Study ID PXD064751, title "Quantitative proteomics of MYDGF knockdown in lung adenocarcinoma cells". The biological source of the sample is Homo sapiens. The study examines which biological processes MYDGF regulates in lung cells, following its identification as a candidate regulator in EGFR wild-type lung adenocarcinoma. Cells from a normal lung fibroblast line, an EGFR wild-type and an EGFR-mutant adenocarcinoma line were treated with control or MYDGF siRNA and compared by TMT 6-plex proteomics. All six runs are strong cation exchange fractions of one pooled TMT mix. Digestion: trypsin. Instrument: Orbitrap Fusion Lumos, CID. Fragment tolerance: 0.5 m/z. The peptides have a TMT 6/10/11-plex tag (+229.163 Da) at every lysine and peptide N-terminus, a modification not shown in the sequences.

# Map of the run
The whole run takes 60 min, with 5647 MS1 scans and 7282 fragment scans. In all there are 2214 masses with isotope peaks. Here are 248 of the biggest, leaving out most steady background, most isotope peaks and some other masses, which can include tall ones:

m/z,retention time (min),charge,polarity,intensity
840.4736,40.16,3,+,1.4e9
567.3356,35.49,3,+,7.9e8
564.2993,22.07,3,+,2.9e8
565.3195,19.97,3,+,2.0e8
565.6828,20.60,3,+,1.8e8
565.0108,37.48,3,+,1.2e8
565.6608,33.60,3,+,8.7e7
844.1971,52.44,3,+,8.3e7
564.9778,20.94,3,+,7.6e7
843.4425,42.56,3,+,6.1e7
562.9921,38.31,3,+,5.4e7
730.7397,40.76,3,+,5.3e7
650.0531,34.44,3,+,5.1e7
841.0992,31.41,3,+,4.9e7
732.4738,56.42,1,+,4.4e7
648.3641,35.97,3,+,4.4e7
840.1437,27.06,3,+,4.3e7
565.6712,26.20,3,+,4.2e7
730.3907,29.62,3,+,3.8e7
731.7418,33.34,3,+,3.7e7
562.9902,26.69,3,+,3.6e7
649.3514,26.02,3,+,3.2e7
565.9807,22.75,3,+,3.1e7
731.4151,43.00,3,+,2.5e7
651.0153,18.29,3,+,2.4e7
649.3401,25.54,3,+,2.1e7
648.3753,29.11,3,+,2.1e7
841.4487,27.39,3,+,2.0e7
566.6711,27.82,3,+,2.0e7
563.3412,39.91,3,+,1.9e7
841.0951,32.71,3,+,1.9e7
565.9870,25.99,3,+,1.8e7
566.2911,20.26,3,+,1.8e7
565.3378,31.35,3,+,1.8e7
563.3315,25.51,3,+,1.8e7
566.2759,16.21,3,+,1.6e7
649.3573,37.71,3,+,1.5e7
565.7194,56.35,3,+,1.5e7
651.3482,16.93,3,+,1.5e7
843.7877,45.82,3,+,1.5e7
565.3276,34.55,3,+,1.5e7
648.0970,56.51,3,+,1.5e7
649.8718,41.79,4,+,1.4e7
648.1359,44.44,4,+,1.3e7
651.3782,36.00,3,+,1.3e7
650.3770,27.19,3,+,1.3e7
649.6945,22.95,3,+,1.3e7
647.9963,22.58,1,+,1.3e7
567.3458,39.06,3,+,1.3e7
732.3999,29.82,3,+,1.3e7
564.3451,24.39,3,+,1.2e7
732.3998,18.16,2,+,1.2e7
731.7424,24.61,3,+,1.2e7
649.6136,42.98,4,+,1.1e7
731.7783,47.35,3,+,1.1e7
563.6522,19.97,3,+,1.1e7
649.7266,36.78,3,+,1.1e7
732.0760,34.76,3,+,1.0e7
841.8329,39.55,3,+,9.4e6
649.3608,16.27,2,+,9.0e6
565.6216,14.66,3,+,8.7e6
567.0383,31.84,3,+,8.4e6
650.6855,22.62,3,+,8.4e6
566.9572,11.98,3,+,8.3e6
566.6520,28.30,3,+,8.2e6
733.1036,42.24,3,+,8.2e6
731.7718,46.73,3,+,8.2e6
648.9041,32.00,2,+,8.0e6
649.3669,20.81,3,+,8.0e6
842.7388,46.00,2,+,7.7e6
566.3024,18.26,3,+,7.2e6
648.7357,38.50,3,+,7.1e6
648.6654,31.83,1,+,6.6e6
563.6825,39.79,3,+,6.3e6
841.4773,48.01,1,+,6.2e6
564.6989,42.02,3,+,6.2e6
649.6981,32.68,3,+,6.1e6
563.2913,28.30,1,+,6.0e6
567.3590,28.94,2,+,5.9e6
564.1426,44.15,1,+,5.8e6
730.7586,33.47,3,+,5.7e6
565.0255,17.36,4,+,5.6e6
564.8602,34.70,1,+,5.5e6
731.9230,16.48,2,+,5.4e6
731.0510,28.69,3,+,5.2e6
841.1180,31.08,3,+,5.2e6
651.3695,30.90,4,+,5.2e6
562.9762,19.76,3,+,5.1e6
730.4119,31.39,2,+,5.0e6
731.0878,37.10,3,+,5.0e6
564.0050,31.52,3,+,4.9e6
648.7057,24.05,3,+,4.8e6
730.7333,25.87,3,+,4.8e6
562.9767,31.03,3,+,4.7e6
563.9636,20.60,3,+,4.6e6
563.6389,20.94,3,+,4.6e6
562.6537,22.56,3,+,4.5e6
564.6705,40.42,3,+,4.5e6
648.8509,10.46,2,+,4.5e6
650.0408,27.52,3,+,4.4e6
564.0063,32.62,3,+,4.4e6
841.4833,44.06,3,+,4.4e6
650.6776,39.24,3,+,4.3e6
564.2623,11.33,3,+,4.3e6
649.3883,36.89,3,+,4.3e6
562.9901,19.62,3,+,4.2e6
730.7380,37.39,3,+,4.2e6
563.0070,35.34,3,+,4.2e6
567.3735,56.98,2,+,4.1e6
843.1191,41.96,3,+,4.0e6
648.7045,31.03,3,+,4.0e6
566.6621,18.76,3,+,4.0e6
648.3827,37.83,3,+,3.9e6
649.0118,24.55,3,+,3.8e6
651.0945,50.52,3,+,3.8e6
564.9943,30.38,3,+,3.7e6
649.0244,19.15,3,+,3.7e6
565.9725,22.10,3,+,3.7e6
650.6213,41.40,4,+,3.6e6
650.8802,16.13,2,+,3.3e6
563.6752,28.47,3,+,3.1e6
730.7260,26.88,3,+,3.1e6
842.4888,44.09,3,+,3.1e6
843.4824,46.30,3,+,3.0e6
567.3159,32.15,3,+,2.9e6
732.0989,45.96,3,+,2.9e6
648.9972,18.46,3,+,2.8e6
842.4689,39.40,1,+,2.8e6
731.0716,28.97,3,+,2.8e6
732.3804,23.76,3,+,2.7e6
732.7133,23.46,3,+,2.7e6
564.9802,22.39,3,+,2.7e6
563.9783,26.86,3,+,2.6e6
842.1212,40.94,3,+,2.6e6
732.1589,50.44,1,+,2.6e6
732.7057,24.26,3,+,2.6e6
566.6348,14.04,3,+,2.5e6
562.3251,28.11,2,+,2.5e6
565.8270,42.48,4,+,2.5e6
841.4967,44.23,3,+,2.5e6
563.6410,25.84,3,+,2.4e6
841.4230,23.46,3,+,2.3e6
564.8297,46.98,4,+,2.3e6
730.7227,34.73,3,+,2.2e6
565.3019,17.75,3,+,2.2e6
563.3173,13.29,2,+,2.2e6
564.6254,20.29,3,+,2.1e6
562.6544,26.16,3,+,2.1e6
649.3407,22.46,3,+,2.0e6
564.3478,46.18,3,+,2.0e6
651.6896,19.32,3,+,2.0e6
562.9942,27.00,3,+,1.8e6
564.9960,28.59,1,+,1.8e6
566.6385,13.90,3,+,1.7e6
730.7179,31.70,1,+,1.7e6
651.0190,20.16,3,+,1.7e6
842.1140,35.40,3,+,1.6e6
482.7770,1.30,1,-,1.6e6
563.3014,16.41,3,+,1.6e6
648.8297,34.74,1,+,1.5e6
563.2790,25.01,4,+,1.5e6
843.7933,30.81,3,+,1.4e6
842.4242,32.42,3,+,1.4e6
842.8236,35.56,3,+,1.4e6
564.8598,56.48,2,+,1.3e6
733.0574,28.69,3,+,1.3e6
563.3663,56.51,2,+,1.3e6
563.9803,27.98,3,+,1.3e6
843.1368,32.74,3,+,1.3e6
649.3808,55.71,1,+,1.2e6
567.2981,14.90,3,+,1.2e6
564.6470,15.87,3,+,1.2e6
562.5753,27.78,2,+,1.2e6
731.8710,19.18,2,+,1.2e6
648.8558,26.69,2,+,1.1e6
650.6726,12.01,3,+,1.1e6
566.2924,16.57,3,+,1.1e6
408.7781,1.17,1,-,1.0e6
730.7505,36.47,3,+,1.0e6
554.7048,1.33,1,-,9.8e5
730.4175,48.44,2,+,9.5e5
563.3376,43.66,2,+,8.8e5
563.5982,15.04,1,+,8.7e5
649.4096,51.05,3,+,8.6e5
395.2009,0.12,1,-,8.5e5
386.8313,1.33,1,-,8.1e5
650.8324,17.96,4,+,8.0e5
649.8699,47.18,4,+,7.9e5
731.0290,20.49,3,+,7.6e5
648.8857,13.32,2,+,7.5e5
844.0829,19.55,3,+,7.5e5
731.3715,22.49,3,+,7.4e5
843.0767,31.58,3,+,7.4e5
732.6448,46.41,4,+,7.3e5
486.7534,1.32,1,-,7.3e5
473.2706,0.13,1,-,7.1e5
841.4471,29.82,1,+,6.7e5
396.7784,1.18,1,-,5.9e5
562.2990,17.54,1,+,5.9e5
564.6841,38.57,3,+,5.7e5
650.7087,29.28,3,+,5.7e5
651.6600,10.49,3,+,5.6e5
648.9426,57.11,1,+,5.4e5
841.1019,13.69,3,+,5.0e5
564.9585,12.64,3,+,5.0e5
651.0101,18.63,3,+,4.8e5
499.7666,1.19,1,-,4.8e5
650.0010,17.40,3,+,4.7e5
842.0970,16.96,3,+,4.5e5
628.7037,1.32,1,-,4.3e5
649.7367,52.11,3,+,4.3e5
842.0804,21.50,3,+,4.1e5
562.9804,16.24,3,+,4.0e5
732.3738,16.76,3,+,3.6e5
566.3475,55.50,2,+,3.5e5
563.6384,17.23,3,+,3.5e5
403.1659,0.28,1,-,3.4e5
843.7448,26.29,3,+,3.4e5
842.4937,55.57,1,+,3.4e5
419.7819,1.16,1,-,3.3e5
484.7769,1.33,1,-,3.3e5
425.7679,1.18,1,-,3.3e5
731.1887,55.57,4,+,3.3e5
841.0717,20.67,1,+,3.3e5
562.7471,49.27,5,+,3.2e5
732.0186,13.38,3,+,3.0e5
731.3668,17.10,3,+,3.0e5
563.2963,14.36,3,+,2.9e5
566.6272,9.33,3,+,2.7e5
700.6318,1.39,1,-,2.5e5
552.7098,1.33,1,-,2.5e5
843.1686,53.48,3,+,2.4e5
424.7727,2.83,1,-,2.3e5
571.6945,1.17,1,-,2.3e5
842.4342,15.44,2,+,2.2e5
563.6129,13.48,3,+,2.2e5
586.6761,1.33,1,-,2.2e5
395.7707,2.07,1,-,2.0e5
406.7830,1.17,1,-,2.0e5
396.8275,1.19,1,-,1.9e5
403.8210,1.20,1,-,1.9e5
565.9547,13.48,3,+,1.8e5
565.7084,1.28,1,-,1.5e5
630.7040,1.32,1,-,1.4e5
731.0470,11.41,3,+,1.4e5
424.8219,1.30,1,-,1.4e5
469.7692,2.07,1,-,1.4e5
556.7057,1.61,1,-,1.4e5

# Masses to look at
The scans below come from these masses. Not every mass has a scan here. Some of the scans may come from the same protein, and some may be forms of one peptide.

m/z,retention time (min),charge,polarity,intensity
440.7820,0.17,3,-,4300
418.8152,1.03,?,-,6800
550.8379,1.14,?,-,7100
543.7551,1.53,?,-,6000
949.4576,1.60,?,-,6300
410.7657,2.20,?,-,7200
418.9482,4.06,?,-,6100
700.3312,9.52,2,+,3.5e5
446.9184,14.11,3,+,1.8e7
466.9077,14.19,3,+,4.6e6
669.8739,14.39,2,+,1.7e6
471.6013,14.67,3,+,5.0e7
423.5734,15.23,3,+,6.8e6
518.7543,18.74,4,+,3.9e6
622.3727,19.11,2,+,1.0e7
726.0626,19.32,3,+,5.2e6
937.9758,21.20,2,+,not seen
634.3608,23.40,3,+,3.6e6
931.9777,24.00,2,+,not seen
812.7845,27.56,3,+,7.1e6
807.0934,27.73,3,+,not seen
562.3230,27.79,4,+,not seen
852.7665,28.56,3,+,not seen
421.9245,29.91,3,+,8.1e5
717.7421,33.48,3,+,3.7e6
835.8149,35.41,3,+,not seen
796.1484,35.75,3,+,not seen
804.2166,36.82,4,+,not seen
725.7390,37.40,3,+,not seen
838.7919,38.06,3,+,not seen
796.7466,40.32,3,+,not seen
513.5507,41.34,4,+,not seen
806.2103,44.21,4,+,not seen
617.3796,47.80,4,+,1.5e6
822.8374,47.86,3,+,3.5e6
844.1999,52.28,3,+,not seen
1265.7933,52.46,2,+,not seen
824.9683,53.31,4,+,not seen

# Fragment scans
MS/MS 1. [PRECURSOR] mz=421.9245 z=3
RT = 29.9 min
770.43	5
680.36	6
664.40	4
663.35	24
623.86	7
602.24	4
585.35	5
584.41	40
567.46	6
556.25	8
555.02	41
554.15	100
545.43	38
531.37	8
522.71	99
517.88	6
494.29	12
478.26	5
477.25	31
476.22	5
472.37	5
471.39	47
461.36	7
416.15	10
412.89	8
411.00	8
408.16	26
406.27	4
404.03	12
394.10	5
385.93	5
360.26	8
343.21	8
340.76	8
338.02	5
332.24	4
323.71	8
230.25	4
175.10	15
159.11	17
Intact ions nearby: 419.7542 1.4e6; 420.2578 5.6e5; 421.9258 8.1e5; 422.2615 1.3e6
Matched peaks: imm(W) (159.11), y(1) (175.10), y(4)++ (340.76), b(1) (343.21), b(4)++ (385.93), precursor-H2O+++ (416.15), y(6)++ (461.36), b(2) (471.39), b(2) 13C (472.37), y(3)-H2O (476.22), y(3)-NH3 (477.25), y(3)-NH3 13C (478.26), y(3) (494.29), b(6)++ (545.43), b(3)-NH3 (567.46), b(3) (584.41), b(3) 13C (585.35), y(4)-NH3 (663.35), y(4)-NH3 13C (664.40), y(4) (680.36), b(4) (770.43)
Peptide call: LQIWYRR, probability 95%
Source protein: NADH dehydrogenase [ubiquinone] iron-sulfur protein 7, mitochondrial (NDUFS7, O75251)

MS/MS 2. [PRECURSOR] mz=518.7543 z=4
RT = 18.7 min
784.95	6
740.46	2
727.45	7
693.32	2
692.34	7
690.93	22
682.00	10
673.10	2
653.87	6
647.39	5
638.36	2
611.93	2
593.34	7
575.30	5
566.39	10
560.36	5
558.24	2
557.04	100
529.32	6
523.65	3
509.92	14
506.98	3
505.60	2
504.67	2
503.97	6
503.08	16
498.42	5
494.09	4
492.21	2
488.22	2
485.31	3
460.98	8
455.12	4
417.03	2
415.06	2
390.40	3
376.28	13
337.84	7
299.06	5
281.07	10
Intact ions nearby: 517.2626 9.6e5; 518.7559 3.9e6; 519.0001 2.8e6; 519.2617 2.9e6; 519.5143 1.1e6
Matched peaks: y(1) (376.28), b(3)-H2O (575.30), b(3) (593.34), y(8)++ (611.93), y(9)++ (647.39), b(10)++ (653.87), y(10)-H2O++ (682.00), y(10)++ (690.93), b(4) (692.34), b(4) 13C (693.32), b(11)++ (727.45), b(12)++ (784.95)
Peptide call: DFTVSAM(ox)HGDM(ox)DQK, probability 99%
Source protein: Eukaryotic initiation factor 4A-I (EIF4A1, P60842)

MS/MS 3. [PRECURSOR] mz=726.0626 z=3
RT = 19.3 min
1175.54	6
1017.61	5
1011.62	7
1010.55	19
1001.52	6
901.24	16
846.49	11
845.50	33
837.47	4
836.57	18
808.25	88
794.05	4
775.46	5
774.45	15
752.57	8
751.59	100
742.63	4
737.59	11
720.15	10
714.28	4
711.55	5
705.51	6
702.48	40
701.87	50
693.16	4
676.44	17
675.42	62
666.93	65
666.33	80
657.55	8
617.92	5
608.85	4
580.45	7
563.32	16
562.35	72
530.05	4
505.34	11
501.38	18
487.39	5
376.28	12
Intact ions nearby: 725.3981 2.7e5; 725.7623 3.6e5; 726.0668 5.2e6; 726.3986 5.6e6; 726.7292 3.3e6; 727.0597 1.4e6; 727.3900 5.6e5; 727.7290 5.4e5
Matched peaks: y(1) (376.28), y(2)-H2O (487.39), b(8)++ (501.38), y(2) (505.34), b(9)++ (530.05), y(3) (562.35), y(3) 13C (563.32), b(10)++ (580.45), b(11)++ (608.85), b(12)++ (666.33), y(4) (675.42), y(4) 13C (676.44), b(13)++ (701.87), precursor-H2O+++ (720.15), b(14)++ (751.59), y(5) (774.45), y(5) 13C (775.46), b(15)++ (808.25), b(16)++ (836.57), y(6) (845.50), y(6) 13C (846.49), b(17)++ (901.24), b(8) (1001.52), y(8) (1017.61), y(10) (1175.54)
Peptide call: ARETGGAEGTGDAVLGEK, probability 99%
Source protein: A-kinase anchor protein 1, mitochondrial (AKAP1, Q92667)

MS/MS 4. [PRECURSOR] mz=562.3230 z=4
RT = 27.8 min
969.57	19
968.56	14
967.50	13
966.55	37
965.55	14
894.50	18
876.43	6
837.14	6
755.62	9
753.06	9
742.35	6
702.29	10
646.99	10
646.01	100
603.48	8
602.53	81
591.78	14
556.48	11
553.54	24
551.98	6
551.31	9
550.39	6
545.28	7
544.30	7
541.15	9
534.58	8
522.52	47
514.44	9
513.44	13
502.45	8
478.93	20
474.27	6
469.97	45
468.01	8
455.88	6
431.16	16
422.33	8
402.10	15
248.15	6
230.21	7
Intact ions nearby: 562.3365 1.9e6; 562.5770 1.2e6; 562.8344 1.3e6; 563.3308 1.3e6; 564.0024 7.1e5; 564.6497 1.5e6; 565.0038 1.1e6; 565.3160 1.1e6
Matched peaks: y(9)+++ (402.10), b(6)++ (422.33), y(10)+++ (431.16), y(6)++ (468.01), b(7)++ (478.93), y(12)+++ (502.45), b(8)-H2O++ (513.44), b(8)++ (522.52), y(9)++ (602.53), y(10)++ (646.01), y(11)++ (702.29), b(5) (742.35), y(12)++ (753.06)
Peptide call: GVQVETISPGDGRTFPK, probability 99%
Source protein: Peptidyl-prolyl cis-trans isomerase FKBP1A (FKBP1A, P62942)

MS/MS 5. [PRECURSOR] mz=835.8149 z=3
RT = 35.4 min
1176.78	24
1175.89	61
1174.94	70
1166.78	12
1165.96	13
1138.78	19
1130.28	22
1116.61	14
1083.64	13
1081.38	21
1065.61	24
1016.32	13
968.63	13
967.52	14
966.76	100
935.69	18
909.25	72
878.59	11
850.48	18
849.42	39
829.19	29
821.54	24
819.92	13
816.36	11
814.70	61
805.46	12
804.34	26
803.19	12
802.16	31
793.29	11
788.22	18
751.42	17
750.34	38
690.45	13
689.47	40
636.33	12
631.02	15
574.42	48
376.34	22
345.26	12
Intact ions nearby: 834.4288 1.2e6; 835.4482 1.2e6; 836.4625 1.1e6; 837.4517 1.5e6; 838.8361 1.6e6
Matched peaks: b(1) or y(4)++ (345.26), y(1) (376.34), y(3) (574.42), y(7)++ (631.02), b(3) (636.33), y(4) (689.47), y(4) 13C (690.45), b(4) (750.34), b(4) 13C (751.42), b(10)++ (802.16), y(5) (804.34), y(5) 13C (805.46), y(11)++ (829.19), b(5) (849.42), b(5) 13C (850.48), y(12)++ (878.59), b(12)++ (909.25), y(13)++ (935.69), b(13)++ (966.76), b(14)++ (1016.32), b(15)++ (1065.61), y(15)++ (1081.38), b(8) (1116.61)
Peptide call: DYQNVPGIEKVDDVVK, probability 99%
Source protein: Small ribosomal subunit protein uS15m (MRPS15, P82914)

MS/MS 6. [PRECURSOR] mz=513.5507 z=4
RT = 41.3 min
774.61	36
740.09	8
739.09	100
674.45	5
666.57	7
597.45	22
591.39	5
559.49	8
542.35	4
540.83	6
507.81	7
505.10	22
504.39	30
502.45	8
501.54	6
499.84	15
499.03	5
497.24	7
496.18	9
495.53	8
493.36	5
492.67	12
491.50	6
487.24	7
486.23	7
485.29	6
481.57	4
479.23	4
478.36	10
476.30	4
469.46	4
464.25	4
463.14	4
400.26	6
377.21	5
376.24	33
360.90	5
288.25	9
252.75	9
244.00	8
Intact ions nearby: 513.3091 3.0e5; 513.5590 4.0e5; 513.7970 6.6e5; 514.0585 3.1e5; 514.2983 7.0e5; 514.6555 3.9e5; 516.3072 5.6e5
Matched peaks: y(2)++ (252.75), y(3)++ (288.25), y(1) (376.24), y(1) 13C (377.21), b(2) (478.36), b(2) 13C (479.23), y(2) (504.39), b(7)++ (540.83), b(3) (591.39), b(8)++ (597.45), y(10)++ (666.57), b(10)++ (674.45), b(11)++ (739.09), b(12)++ (774.61)
Peptide call: TFLEGFRLPGEAQK, probability 99%
Source protein: Brefeldin A-inhibited guanine nucleotide-exchange protein 2 (ARFGEF2, Q9Y6D5)

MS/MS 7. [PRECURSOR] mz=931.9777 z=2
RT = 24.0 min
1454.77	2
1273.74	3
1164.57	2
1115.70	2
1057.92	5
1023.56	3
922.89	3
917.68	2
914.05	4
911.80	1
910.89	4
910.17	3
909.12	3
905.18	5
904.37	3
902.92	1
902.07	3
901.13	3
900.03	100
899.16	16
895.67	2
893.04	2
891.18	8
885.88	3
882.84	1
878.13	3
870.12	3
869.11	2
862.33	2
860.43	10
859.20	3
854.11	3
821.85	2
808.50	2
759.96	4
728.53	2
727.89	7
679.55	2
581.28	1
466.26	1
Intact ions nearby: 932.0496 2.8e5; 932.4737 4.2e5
Matched peaks: y(10)++ (759.96), y(4) (808.50), precursor-H2O++ (922.89)
Peptide call: DM(ox)GFTEEEFKR, probability 90%
Source protein: Adenosine deaminase (ADA, P00813)

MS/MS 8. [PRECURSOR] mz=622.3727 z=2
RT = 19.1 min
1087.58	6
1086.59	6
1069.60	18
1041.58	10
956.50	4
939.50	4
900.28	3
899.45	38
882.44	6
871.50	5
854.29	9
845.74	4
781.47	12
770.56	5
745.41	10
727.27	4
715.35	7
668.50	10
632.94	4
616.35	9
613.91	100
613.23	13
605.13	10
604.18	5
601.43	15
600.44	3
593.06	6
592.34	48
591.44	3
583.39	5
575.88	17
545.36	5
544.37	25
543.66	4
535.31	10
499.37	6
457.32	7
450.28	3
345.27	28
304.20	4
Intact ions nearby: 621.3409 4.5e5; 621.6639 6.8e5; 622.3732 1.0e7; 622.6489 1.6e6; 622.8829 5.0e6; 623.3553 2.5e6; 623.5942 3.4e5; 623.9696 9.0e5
Matched peaks: y(3) (345.27), b(6)++ (450.28), y(4)-NH3 (457.32), b(2) (499.37), b(8)++ (535.31), a(3) (600.44), precursor-H2O++ (613.23), y(6) (616.35), y(7) (745.41), b(5) (770.56), a(6) (871.50), b(6)-NH3 (882.44), b(6) (899.45), b(6) 13C (900.28), b(7)-NH3 (939.50), b(7) (956.50), b(8) (1069.60)
Peptide call: LREAAEGLR, probability 99%
Source protein: Talin-1 (TLN1, Q9Y490) (or a close relative)

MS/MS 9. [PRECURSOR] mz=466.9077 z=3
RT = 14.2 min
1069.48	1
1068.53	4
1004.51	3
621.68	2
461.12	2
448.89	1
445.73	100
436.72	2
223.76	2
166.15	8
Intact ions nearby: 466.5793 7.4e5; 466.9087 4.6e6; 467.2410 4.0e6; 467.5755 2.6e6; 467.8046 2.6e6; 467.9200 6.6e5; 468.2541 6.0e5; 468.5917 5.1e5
Matched peaks: y(2)++ (166.15), b(7) (1068.53), b(7) 13C (1069.48)
Peptide call: GM(ox)NYLEDRR, probability 90%
Source protein: Epidermal growth factor receptor (EGFR, P00533)

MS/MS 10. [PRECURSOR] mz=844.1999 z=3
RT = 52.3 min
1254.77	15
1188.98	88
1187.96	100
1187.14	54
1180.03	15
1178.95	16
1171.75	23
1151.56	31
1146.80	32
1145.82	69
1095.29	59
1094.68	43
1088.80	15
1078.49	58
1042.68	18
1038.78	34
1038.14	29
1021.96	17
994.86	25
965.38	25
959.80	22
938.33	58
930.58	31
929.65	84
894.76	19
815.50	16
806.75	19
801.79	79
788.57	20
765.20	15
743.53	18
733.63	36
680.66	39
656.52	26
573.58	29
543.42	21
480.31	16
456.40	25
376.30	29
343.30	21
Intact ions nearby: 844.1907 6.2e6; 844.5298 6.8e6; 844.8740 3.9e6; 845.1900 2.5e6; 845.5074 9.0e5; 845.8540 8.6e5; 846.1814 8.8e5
Matched peaks: b(1) (343.30), y(1) (376.30), b(2) (456.40), b(3) (543.42), y(6)++ (573.58), b(4) (656.52), y(8)++ (680.66), y(2) (733.63), b(5) (743.53), y(10)++ (801.79), y(12)++ (894.76), b(7) (929.65), b(7) 13C (930.58), y(13)++ (938.33), y(4) (959.80), y(14)++ (994.86), y(15)++ (1038.14), b(8) (1042.68), b(16)++ (1078.49), y(5) (1088.80), y(16)++ (1094.68), y(6) (1145.82), y(6) 13C (1146.80), b(9) (1171.75), b(10)-H2O (1254.77)
Peptide call: ILSISADIETIGEILKK, probability 99%
Source protein: Heterogeneous nuclear ribonucleoprotein K (HNRNPK, P61978)

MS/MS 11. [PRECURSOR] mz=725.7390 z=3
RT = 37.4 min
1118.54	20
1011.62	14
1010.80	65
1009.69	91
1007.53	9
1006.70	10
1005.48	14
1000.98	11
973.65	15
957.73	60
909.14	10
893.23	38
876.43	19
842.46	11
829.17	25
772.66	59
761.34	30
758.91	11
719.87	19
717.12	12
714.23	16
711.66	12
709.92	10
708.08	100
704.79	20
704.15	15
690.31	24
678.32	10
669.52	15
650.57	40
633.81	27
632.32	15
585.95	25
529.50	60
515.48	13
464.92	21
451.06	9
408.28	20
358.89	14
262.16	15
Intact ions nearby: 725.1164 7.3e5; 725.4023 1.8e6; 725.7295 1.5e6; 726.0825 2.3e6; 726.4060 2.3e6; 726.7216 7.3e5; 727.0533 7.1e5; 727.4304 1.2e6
Matched peaks: y(2) (262.16), b(2)++ (358.89), b(3)++ (408.28), b(4)++ (464.92), b(5)++ (529.50), b(6)++ (585.95), y(5) (632.32), b(7)++ (650.57), b(8)++ (708.08), precursor-H2O+++ (719.87), y(6) (761.34), b(9)++ (772.66), b(10)++ (829.17), y(7) (876.43), b(11)++ (893.23), y(13)++ (909.14), b(12)++ (957.73), b(13)++ (1000.98), y(8) (1005.48), y(9) (1118.54)
Peptide call: EKVLELEDELQESR, probability 99%
Source protein: Golgin subfamily A member 3 (GOLGA3, Q08378)

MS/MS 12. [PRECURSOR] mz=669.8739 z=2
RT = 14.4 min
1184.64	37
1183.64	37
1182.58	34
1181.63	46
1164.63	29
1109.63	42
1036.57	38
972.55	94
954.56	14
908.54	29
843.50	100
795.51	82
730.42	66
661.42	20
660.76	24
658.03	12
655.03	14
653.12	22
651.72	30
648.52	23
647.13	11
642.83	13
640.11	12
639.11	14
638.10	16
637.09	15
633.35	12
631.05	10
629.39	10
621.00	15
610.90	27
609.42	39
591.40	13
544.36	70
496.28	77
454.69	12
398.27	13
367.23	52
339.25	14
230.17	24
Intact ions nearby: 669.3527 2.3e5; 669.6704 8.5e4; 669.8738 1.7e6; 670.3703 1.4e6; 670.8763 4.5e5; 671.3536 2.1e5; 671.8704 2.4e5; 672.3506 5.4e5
Matched peaks: a(1) (339.25), b(1) (367.23), b(5)++ (398.27), b(2) (496.28), y(4) (544.36), b(3)-H2O (591.40), b(3) (609.42), precursor-H2O++ (660.76), y(6) (730.42), b(5) (795.51), y(7) (843.50), b(6) (908.54), y(8)-H2O (954.56), y(8) (972.55), b(7) (1036.57), b(8) (1164.63)
Peptide call: HEIGELQQR, probability 99%
Source protein: TATA element modulatory factor (TMF1, P82094)

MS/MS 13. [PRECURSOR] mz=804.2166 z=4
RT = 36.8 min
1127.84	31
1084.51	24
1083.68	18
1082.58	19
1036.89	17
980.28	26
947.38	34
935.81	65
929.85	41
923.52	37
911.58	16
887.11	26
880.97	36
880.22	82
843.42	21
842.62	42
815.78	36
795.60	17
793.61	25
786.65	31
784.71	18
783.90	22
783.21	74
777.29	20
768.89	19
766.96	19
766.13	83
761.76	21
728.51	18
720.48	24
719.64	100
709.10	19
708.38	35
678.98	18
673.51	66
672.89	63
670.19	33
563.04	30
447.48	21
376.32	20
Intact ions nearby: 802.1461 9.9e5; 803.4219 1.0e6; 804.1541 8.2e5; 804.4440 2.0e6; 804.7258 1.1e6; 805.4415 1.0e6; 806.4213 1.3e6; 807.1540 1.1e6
Matched peaks: y(1) (376.32), y(2) (447.48), y(8)++ (672.89), b(12)++ (678.98), b(13)-H2O++ (719.64), b(13)++ (728.51), y(10)++ (766.13), b(14)-H2O++ (783.90), y(11)++ (815.78), b(15)++ (842.62), y(12)++ (880.22), b(7) (911.58), y(13)++ (929.85), b(17)++ (935.81), y(14)++ (980.28), y(15)++ (1036.89)
Peptide call: GLQAQIASSGLTVEVDAPKSQDLAK, probability 90%
Source protein: Keratin, type I cytoskeletal 18 (KRT18, P05783) (or a close relative)

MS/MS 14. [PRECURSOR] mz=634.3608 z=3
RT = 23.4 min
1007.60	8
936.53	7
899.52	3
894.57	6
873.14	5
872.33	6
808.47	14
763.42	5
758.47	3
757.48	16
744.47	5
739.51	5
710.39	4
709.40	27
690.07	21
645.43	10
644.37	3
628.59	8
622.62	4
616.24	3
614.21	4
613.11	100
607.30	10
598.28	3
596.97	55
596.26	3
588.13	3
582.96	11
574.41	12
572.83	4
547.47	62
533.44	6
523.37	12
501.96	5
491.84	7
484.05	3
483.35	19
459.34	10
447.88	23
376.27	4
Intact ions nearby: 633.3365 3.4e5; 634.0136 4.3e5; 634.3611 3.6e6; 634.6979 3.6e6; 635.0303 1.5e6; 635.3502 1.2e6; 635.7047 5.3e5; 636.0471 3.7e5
Matched peaks: y(1) (376.27), b(6)++ (447.88), b(7)++ (483.35), y(2) (523.37), b(8)++ (547.47), y(8)++ (572.83), b(9)++ (596.97), precursor-H2O+++ (628.59), b(4) (644.37), b(11)++ (690.07), y(4) (709.40), y(4) 13C (710.39), b(5)-H2O (739.51), b(5) (757.48), b(5) 13C (758.47), y(5) (808.47), b(6) (894.57), y(6) (936.53), y(7) (1007.60)
Peptide call: Q(deam)IATLHAQVADM(ox)K, probability 95%
Source protein: Myosin-9 (MYH9, P35579)

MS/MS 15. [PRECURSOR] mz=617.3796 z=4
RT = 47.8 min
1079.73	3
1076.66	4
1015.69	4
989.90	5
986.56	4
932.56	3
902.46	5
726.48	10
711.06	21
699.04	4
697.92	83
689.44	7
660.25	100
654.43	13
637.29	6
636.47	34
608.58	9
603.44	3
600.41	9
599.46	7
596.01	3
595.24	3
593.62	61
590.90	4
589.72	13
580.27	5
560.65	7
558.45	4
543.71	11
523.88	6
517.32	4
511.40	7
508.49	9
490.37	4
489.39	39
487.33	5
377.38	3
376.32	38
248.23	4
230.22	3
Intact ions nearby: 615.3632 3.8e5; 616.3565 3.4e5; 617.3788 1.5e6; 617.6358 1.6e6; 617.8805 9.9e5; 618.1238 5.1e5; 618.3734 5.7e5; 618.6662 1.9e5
Matched peaks: y(1) (376.32), y(1) 13C (377.38), y(2) (489.39), y(2) 13C (490.37), b(7)++ (508.49), y(5)++ (523.88), b(8)++ (589.72), b(9)++ (654.43), y(4) (689.44), b(10)++ (711.06), y(8)++ (726.48), b(6) (902.46), b(7) (1015.69)
Peptide call: TPVLFDIYEIKEAIK, probability 99%
Source protein: Annexin A11 (ANXA11, P50995)

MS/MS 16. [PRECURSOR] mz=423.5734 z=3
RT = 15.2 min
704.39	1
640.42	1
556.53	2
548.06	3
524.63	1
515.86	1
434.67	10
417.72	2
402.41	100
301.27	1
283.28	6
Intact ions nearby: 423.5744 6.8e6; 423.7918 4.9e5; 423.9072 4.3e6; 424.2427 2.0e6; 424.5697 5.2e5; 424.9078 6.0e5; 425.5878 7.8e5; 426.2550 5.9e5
Matched peaks: y(4)++ (283.28), precursor-H2O+++ (417.72), b(7)++ (548.06), b(4) (704.39)
Peptide call: VM(ox)VEAYRR, probability 90%
Source protein: Golgin subfamily A member 3 (GOLGA3, Q08378)

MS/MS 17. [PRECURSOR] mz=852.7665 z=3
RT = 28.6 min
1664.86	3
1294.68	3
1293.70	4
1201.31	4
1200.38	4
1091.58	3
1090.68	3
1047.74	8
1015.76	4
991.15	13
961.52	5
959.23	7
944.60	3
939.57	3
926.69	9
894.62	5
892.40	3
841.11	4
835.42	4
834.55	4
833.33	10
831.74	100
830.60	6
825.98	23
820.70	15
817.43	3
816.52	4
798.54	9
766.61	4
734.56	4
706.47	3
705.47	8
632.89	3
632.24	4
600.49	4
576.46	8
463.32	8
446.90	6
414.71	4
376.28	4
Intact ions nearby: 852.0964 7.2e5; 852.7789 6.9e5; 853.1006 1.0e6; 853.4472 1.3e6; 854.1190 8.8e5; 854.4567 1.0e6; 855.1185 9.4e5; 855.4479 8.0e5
Matched peaks: y(1) (376.28), b(5)++ (446.90), y(2) (463.32), y(3) (576.46), b(8)++ (632.24), y(4) (705.47), y(4) 13C (706.47), b(10)++ (734.56), b(11)++ (798.54), y(5)-NH3 (816.52), y(5)-NH3 13C (817.43), y(12)++ or y(5) (833.33), b(5) (892.40), b(13)++ (926.69), y(6)-NH3 (944.60), y(6) (961.52), b(14)++ (991.15), b(15)++ (1047.74), y(9) (1293.70), y(9) 13C (1294.68), y(12) (1664.86)
Peptide call: RDEM(ox)DELEGFQQQELSK, probability 99%
Source protein: Golgin subfamily A member 1 (GOLGA1, Q92805)

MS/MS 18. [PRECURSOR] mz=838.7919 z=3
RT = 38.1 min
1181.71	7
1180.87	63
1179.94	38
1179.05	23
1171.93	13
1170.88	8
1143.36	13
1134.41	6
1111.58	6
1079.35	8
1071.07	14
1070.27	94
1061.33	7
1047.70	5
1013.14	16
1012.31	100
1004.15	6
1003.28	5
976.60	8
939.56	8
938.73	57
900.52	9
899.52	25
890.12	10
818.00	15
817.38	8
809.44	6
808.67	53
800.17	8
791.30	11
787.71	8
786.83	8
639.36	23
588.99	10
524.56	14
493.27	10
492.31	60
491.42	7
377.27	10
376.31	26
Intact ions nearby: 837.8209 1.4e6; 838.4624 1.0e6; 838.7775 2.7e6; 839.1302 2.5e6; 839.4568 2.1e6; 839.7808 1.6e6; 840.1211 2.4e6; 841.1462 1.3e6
Matched peaks: y(1) (376.31), y(2) (491.42), b(2) (492.31), b(2) 13C (493.27), y(5)++ (524.56), y(6)++ (588.99), b(3) (639.36), y(10)++ (808.67), y(11)++ (890.12), b(5) (899.52), b(5) 13C (900.52), y(12)++ (938.73), y(4) (976.60), y(13)++ (1012.31), y(5) (1047.70), b(14)++ (1070.27)
Peptide call: FDFPYPNVEEAQKDK, probability 99%
Source protein: Coiled-coil and C2 domain-containing protein 1A (CC2D1A, Q6P1N0)

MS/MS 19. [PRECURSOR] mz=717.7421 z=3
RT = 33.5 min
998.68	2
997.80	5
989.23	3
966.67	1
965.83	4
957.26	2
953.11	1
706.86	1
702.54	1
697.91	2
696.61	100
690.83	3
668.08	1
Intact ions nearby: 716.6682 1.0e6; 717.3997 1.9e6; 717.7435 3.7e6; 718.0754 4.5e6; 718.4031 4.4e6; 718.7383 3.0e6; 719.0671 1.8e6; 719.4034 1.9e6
Matched peaks: b(13)++ (989.23), b(7) (997.80), b(7) 13C (998.68)
Peptide call: LEVNLQAM(ox)KAQFER, probability 60%
Source protein: Myosin-9 (MYH9, P35579), if the peptide is right

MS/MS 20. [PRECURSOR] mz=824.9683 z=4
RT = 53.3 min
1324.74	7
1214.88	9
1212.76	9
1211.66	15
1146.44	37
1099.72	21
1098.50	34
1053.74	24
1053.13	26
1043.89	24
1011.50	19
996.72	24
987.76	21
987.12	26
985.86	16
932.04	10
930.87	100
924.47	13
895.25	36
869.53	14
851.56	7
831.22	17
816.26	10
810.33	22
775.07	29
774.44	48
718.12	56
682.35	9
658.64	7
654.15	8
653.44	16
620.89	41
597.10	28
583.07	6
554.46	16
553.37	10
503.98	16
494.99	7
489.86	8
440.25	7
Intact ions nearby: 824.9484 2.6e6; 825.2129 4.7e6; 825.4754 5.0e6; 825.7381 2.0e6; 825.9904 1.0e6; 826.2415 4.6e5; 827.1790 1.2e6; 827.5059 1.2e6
Matched peaks: b(7)-H2O++ (494.99), b(7)++ or y(13)+++ (503.98), y(4) (553.37), b(8)++ (597.10), b(9)++ (653.44), y(5) (682.35), b(10)++ (718.12), b(11)++ (774.44), y(6) (810.33), b(12)++ (831.22), b(6)-H2O (851.56), b(6) (869.53), b(13)++ (895.25), y(7) (924.47), b(14)++ (930.87), y(25)+++ (985.86), b(15)++ (987.12), y(17)++ (996.72), y(8) (1011.50), b(16)++ (1043.89), y(18)++ (1053.13), y(9) (1098.50), y(19)++ (1146.44), y(10) (1211.66), y(10) 13C (1212.76), y(20)++ (1214.88), y(11) (1324.74)
Peptide call: IPQVTTHWLEILQALLLSSNQELQHR, probability 99%
Source protein: Protein unc-45 homolog A (UNC45A, Q9H3U1)

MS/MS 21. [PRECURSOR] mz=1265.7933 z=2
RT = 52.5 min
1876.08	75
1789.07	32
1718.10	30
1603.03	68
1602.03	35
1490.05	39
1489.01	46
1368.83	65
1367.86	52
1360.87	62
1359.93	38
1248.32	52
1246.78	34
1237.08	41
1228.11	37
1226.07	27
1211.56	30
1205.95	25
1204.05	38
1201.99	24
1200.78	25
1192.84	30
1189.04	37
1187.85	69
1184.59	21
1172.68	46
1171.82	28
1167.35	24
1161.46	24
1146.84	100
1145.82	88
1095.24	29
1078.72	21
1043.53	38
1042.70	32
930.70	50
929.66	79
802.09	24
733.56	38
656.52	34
The same neutral mass as scan 10, at another charge and at about the same time. The peaks in common include that scan's b(4), b(7), b(8), b(9), y(2) and y(6).
Matched peaks: b(4) (656.52), y(2) (733.56), b(7) (929.66), b(7) 13C (930.70), b(8) (1042.70), y(6) (1145.82), b(9) (1171.82), y(8) (1359.93), b(11)-H2O (1367.86), y(9) (1489.01), y(9) 13C (1490.05), y(10) (1602.03)
Peptide call: ILSISADIETIGEILKK, probability 90%
Source protein: Heterogeneous nuclear ribonucleoprotein K (HNRNPK, P61978)

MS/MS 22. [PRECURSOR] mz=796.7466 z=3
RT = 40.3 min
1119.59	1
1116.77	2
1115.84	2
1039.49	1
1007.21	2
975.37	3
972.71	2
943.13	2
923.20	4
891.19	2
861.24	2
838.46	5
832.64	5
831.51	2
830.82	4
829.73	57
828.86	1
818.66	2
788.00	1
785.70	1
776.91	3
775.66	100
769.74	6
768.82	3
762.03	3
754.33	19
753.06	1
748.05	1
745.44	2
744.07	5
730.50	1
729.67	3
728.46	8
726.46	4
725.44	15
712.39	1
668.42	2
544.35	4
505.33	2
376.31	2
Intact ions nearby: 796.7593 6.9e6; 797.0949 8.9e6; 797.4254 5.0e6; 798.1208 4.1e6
Matched peaks: y(2) (505.33), b(3) (544.35), y(4) (725.44), y(4) 13C (726.46), b(5) (728.46), b(11)++ (775.66), b(12)++ (832.64), y(5) (838.46), y(13)++ (923.20), b(15)++ (1007.21), b(8) (1119.59)
Peptide call: AQDALPFFM(ox)M(ox)HLGYEK, probability 99%
Source protein: Cytoskeleton-associated protein 5 (CKAP5, Q14008)

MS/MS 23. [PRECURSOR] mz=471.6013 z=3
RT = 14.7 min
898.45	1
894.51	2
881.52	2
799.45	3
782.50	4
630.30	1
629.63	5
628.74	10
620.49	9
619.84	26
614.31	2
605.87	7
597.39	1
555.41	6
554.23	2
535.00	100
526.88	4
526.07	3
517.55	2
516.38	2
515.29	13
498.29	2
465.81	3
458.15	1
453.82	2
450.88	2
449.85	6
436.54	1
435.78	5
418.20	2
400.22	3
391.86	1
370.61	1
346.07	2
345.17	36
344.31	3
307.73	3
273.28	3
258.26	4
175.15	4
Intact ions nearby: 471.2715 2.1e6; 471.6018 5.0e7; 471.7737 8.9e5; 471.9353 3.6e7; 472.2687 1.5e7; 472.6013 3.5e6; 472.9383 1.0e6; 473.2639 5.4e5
Matched peaks: y(1) (175.15), y(5)++ (258.26), b(1) (345.17), b(6)++ (449.85), precursor-H2O+++ (465.81), y(5) (515.29), y(5) 13C (516.38), b(8)++ (526.88), y(10)++ (535.00), b(9)++ (555.41), b(10)++ (619.84)
Peptide call: DLRGQVPGGER, probability 99%
Source protein: Mapk-regulated corepressor-interacting protein 1 (MCRIP1, C9JLW8)

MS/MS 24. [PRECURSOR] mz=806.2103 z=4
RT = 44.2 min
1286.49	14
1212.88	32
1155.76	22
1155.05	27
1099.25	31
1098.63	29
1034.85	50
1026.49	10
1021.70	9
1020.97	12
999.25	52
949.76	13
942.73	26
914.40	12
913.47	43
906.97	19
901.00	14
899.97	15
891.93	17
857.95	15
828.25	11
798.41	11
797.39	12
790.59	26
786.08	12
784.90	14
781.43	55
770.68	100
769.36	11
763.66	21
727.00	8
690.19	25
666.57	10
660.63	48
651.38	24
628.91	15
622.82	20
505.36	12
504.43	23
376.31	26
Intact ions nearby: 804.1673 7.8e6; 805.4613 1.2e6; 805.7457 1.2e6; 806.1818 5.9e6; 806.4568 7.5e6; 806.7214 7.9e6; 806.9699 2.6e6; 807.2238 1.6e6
Matched peaks: y(1) (376.31), y(2) (504.43), y(3) (651.38), b(9)++ (763.66), y(4)-NH3 (781.43), y(11)++ (784.90), b(10)++ (828.25), b(11)++ (891.93), y(5) (913.47), y(5) 13C (914.40), b(12)++ (942.73), b(13)++ (999.25), y(6) (1026.49), b(14)++ (1034.85), b(15)++ (1098.63), b(17)++ (1212.88), b(18)++ (1286.49)
Peptide call: NLLELEVQKEQTLAQIDFM(ox)QK, probability 99%
Source protein: Outer kinetochore KNL1 complex subunit KNL1 (KNL1, Q8NG31)

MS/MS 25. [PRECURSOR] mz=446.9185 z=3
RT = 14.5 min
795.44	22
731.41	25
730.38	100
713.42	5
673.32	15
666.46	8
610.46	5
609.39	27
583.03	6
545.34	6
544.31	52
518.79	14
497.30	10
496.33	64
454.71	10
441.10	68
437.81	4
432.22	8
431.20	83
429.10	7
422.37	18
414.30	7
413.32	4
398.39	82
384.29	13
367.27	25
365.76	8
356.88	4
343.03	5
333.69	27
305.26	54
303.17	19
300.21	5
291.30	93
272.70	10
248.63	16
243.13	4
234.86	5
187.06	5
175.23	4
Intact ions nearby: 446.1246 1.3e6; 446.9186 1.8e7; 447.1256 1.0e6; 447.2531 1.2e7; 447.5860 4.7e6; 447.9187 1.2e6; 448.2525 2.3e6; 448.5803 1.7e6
Same neutral mass as scan 12, at another charge and at about the same time. The peaks in common include scan 12's b(1), b(2), b(3), b(5), b(5)++, y(4) and y(6).
Matched peaks: y(1) (175.23), b(2)++ (248.63), y(4)++ (272.70), y(2) (303.17), b(3)++ (305.26), b(4)++ (333.69), y(6)-H2O++ (356.88), y(6)++ (365.76), b(1) (367.27), b(5)++ (398.39), y(7)++ (422.37), y(3) (431.20), y(3) 13C (432.22), precursor-H2O+++ (441.10), b(6)++ (454.71), b(2) (496.33), b(2) 13C (497.30), b(7)++ (518.79), y(4) (544.31), y(4) 13C (545.34), b(8)++ (583.03), b(3) (609.39), b(3) 13C (610.46), b(4) (666.46), y(5) (673.32), y(6) (730.38), y(6) 13C (731.41), b(5) (795.44)
Peptide call: HEIGELQQR, probability 99%
Source protein: TATA element modulatory factor (TMF1, P82094)

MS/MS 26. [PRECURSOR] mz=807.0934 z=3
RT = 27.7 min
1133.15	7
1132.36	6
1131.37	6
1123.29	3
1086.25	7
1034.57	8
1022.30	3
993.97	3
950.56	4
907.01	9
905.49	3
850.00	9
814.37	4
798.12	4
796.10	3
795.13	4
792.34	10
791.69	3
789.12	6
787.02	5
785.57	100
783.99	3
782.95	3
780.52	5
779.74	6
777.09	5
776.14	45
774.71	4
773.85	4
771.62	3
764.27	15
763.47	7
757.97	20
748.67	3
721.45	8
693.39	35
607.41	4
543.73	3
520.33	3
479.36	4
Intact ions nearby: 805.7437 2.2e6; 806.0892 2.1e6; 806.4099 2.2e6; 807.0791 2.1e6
Matched peaks: y(3) (520.33), b(7)++ (543.73), y(4) (607.41), b(10)++ (693.39), y(5) (721.45), b(11)++ (757.97), y(6) (792.34), b(12)++ (814.37), b(13)++ (850.00), y(7) (905.49), b(14)++ (907.01), b(15)++ (950.56), b(16)++ (993.97), y(8) (1034.57)
Peptide call: AQQERDELADEIANSSGK, probability 99%
Source protein: Myosin-9 (MYH9, P35579)

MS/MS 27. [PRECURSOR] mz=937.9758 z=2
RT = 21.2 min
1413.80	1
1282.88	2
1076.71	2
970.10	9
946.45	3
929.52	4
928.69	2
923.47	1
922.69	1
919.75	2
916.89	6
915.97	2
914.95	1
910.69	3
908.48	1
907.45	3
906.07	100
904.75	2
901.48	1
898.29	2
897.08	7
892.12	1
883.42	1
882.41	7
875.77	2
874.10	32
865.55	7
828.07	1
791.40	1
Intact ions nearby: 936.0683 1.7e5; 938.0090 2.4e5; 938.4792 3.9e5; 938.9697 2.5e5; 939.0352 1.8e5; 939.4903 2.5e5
Matched peaks: y(8) (946.45)
Peptide call: M(ox)GPLGLDHM(ox)ASSIER, probability 60%
Source protein: Heterogeneous nuclear ribonucleoprotein M (HNRNPM, P52272), if the peptide is right

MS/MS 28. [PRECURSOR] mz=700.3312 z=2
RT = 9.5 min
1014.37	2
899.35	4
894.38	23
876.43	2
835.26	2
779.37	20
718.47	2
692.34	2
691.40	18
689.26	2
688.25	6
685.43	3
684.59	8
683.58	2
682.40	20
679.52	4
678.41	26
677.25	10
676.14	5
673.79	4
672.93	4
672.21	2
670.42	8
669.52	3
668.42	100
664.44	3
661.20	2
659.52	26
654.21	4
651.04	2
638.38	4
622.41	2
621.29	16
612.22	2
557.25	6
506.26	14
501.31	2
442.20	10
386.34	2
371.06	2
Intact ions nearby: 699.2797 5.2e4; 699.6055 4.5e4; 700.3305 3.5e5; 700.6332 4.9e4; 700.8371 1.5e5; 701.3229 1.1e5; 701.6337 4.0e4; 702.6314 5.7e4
Matched peaks: b(1) (386.34), b(2) (501.31), y(4) (506.26), y(5) (621.29), y(5) 13C (622.41), b(3) (664.44), precursor-H2O++ (691.40), b(4) (779.37), b(5)-H2O (876.43), b(5) (894.38), y(7) (899.35), y(8) (1014.37)
Peptide call: RDYDDM(ox)SPR, probability 99%
Source protein: Heterogeneous nuclear ribonucleoprotein K (HNRNPK, P61978)

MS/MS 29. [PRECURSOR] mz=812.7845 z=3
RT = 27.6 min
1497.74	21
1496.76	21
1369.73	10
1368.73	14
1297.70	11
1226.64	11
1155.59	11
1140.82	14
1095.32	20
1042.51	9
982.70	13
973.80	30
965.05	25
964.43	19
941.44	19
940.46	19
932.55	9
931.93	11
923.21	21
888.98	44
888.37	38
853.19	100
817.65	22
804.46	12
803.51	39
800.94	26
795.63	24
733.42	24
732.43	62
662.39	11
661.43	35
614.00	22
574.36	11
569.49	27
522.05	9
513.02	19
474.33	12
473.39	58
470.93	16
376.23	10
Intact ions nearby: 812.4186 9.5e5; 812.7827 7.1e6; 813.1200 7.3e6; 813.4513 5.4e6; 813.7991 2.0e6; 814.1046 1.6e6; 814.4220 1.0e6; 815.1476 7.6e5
Matched peaks: y(1) (376.23), y(7)++ (470.93), y(2) (473.39), y(2) 13C (474.33), b(10)-H2O++ (569.49), y(3) (574.36), b(11)++ (614.00), y(4) (661.43), y(4) 13C (662.39), y(5) (732.43), y(5) 13C (733.42), y(6) (803.51), y(6) 13C (804.46), b(15)++ (817.65), b(16)++ (853.19), b(17)++ (888.37), b(18)-H2O++ (923.21), b(18)++ (931.93), y(7) (940.46), b(8) (941.44), b(19)++ (982.70), b(9) (1042.51), b(10) (1155.59), b(11) (1226.64), b(12) (1297.70), b(13) (1368.73), b(13) 13C (1369.73), b(14) (1496.76), b(14) 13C (1497.74)
Peptide call: Q(-nh3)AAASATQTIAAAQHAASTPK, probability 45%; else QAAASATQ(-nh3)TIAAAQHAASTPK, probability 25%
Source protein: Talin-1 (TLN1, Q9Y490), if the peptide is right

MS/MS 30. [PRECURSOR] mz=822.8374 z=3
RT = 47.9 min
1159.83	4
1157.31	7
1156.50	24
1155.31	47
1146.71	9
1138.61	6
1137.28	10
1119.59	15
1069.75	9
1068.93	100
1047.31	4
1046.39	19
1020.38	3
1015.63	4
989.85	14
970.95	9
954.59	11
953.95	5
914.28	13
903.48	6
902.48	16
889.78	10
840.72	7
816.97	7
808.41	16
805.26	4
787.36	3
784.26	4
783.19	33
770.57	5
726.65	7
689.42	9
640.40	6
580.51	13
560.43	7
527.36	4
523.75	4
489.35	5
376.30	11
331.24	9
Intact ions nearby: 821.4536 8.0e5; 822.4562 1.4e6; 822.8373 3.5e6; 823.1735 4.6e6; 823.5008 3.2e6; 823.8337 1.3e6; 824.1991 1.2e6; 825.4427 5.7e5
The same neutral mass as scan 15, in a different charge state and at about the same time. The peaks in common include that scan's b(6), b(7), y(1), y(2), y(4), y(5)++ and y(8)++.
Matched peaks: b(1) (331.24), y(1) (376.30), y(2) (489.35), y(5)++ (523.75), b(3) (527.36), y(3) (560.43), y(6)++ (580.51), b(4) (640.40), y(4) (689.42), y(8)++ (726.65), y(9)++ (783.19), b(5) (787.36), precursor-H2O+++ (816.97), y(10)++ (840.72), b(11)++ (889.78), b(6) (902.48), b(6) 13C (903.48), y(11)++ (914.28), b(12)++ (953.95), y(12)++ (970.95), b(13)++ (989.85), b(7) (1015.63), y(13)++ (1020.38), b(14)++ (1046.39), y(14)++ (1068.93), y(6) (1159.83)
Peptide call: TPVLFDIYEIKEAIK, probability 99%
Source protein: Annexin A11 (ANXA11, P50995)

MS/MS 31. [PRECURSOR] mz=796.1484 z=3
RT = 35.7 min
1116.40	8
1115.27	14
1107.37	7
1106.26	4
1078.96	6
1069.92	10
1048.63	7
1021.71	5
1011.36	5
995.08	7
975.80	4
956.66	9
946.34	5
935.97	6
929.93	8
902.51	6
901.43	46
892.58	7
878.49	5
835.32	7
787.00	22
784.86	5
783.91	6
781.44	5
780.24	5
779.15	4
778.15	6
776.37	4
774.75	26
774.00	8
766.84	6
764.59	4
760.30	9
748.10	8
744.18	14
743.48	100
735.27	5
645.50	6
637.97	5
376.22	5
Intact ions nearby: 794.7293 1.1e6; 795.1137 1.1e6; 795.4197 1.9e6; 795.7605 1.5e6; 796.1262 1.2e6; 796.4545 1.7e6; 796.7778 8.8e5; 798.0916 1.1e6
Matched peaks: y(1) (376.22), y(7)++ (637.97), y(9)++ (743.48), b(6) (901.43), b(6) 13C (902.51), b(13)++ (956.66), y(14)++ (1021.71)
Peptide call: DVTQLDPNKSLLEVK, probability 98%
Source protein: FAS-associated factor 1 (FAF1, Q9UNN5)

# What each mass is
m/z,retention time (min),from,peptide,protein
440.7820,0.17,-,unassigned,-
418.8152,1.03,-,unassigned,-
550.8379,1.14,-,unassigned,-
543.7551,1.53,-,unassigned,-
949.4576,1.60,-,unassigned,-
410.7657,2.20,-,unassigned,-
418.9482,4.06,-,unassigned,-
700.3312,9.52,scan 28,RDYDDM(ox)SPR,HNRNPK
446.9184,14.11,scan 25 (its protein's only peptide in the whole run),HEIGELQQR,TMF1 (rests on one peptide)
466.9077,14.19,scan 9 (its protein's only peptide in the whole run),GM(ox)NYLEDRR,EGFR (rests on one peptide)
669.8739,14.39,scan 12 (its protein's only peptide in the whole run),HEIGELQQR,TMF1 (rests on one peptide)
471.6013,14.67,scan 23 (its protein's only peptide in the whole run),DLRGQVPGGER,MCRIP1 (rests on one peptide)
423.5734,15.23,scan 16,VM(ox)VEAYRR,GOLGA3
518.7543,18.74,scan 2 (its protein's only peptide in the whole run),DFTVSAM(ox)HGDM(ox)DQK,EIF4A1 (rests on one peptide)
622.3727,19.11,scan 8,LREAAEGLR,TLN1 (or a close relative)
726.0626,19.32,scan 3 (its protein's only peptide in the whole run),ARETGGAEGTGDAVLGEK,AKAP1 (rests on one peptide)
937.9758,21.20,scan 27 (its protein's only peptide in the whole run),M(ox)GPLGLDHM(ox)ASSIER (uncertain),"HNRNPM, if the peptide is right (rests on one peptide)"
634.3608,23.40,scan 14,Q(deam)IATLHAQVADM(ox)K,MYH9
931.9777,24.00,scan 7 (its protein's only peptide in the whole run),DM(ox)GFTEEEFKR,ADA (rests on one peptide)
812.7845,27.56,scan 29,Q(-nh3)AAASATQTIAAAQHAASTPK (only a guess),"TLN1, if the peptide is right"
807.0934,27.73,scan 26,AQQERDELADEIANSSGK,MYH9
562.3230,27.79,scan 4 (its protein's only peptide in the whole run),GVQVETISPGDGRTFPK,FKBP1A (rests on one peptide)
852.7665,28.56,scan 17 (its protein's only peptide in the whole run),RDEM(ox)DELEGFQQQELSK,GOLGA1 (rests on one peptide)
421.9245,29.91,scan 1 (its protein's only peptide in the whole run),LQIWYRR,NDUFS7 (rests on one peptide)
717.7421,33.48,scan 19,LEVNLQAM(ox)KAQFER (uncertain),"MYH9, if the peptide is right"
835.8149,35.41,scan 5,DYQNVPGIEKVDDVVK,MRPS15
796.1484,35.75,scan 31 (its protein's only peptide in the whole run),DVTQLDPNKSLLEVK,FAF1 (rests on one peptide)
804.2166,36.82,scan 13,GLQAQIASSGLTVEVDAPKSQDLAK,KRT18 (or a close relative)
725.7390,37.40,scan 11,EKVLELEDELQESR,GOLGA3
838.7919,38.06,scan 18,FDFPYPNVEEAQKDK,CC2D1A
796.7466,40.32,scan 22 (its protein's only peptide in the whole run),AQDALPFFM(ox)M(ox)HLGYEK,CKAP5 (rests on one peptide)
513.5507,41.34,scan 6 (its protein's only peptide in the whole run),TFLEGFRLPGEAQK,ARFGEF2 (rests on one peptide)
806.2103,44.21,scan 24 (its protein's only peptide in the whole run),NLLELEVQKEQTLAQIDFM(ox)QK,KNL1 (rests on one peptide)
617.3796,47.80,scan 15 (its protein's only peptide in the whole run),TPVLFDIYEIKEAIK,ANXA11 (rests on one peptide)
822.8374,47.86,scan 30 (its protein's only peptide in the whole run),TPVLFDIYEIKEAIK,ANXA11 (rests on one peptide)
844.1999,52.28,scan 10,ILSISADIETIGEILKK,HNRNPK
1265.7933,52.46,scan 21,ILSISADIETIGEILKK,HNRNPK
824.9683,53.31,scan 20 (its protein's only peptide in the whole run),IPQVTTHWLEILQALLLSSNQELQHR,UNC45A (rests on one peptide)

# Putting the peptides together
- Scans 10, 21 and 28: 2 peptides of Heterogeneous nuclear ribonucleoprotein K (HNRNPK, P61978). These scans cover residues 87-103 and 278-286 of its 463 residues.
- Scans 11 and 16: 2 peptides of Golgin subfamily A member 3 (GOLGA3, Q08378). These scans cover residues 850-857 and 1081-1094 of its 1498 residues.
- Scans 14 and 26: 2 peptides of Myosin-9 (MYH9, P35579). These scans cover residues 1358-1370 and 1699-1716 of its 1960 residues. Scan 19 may belong here too.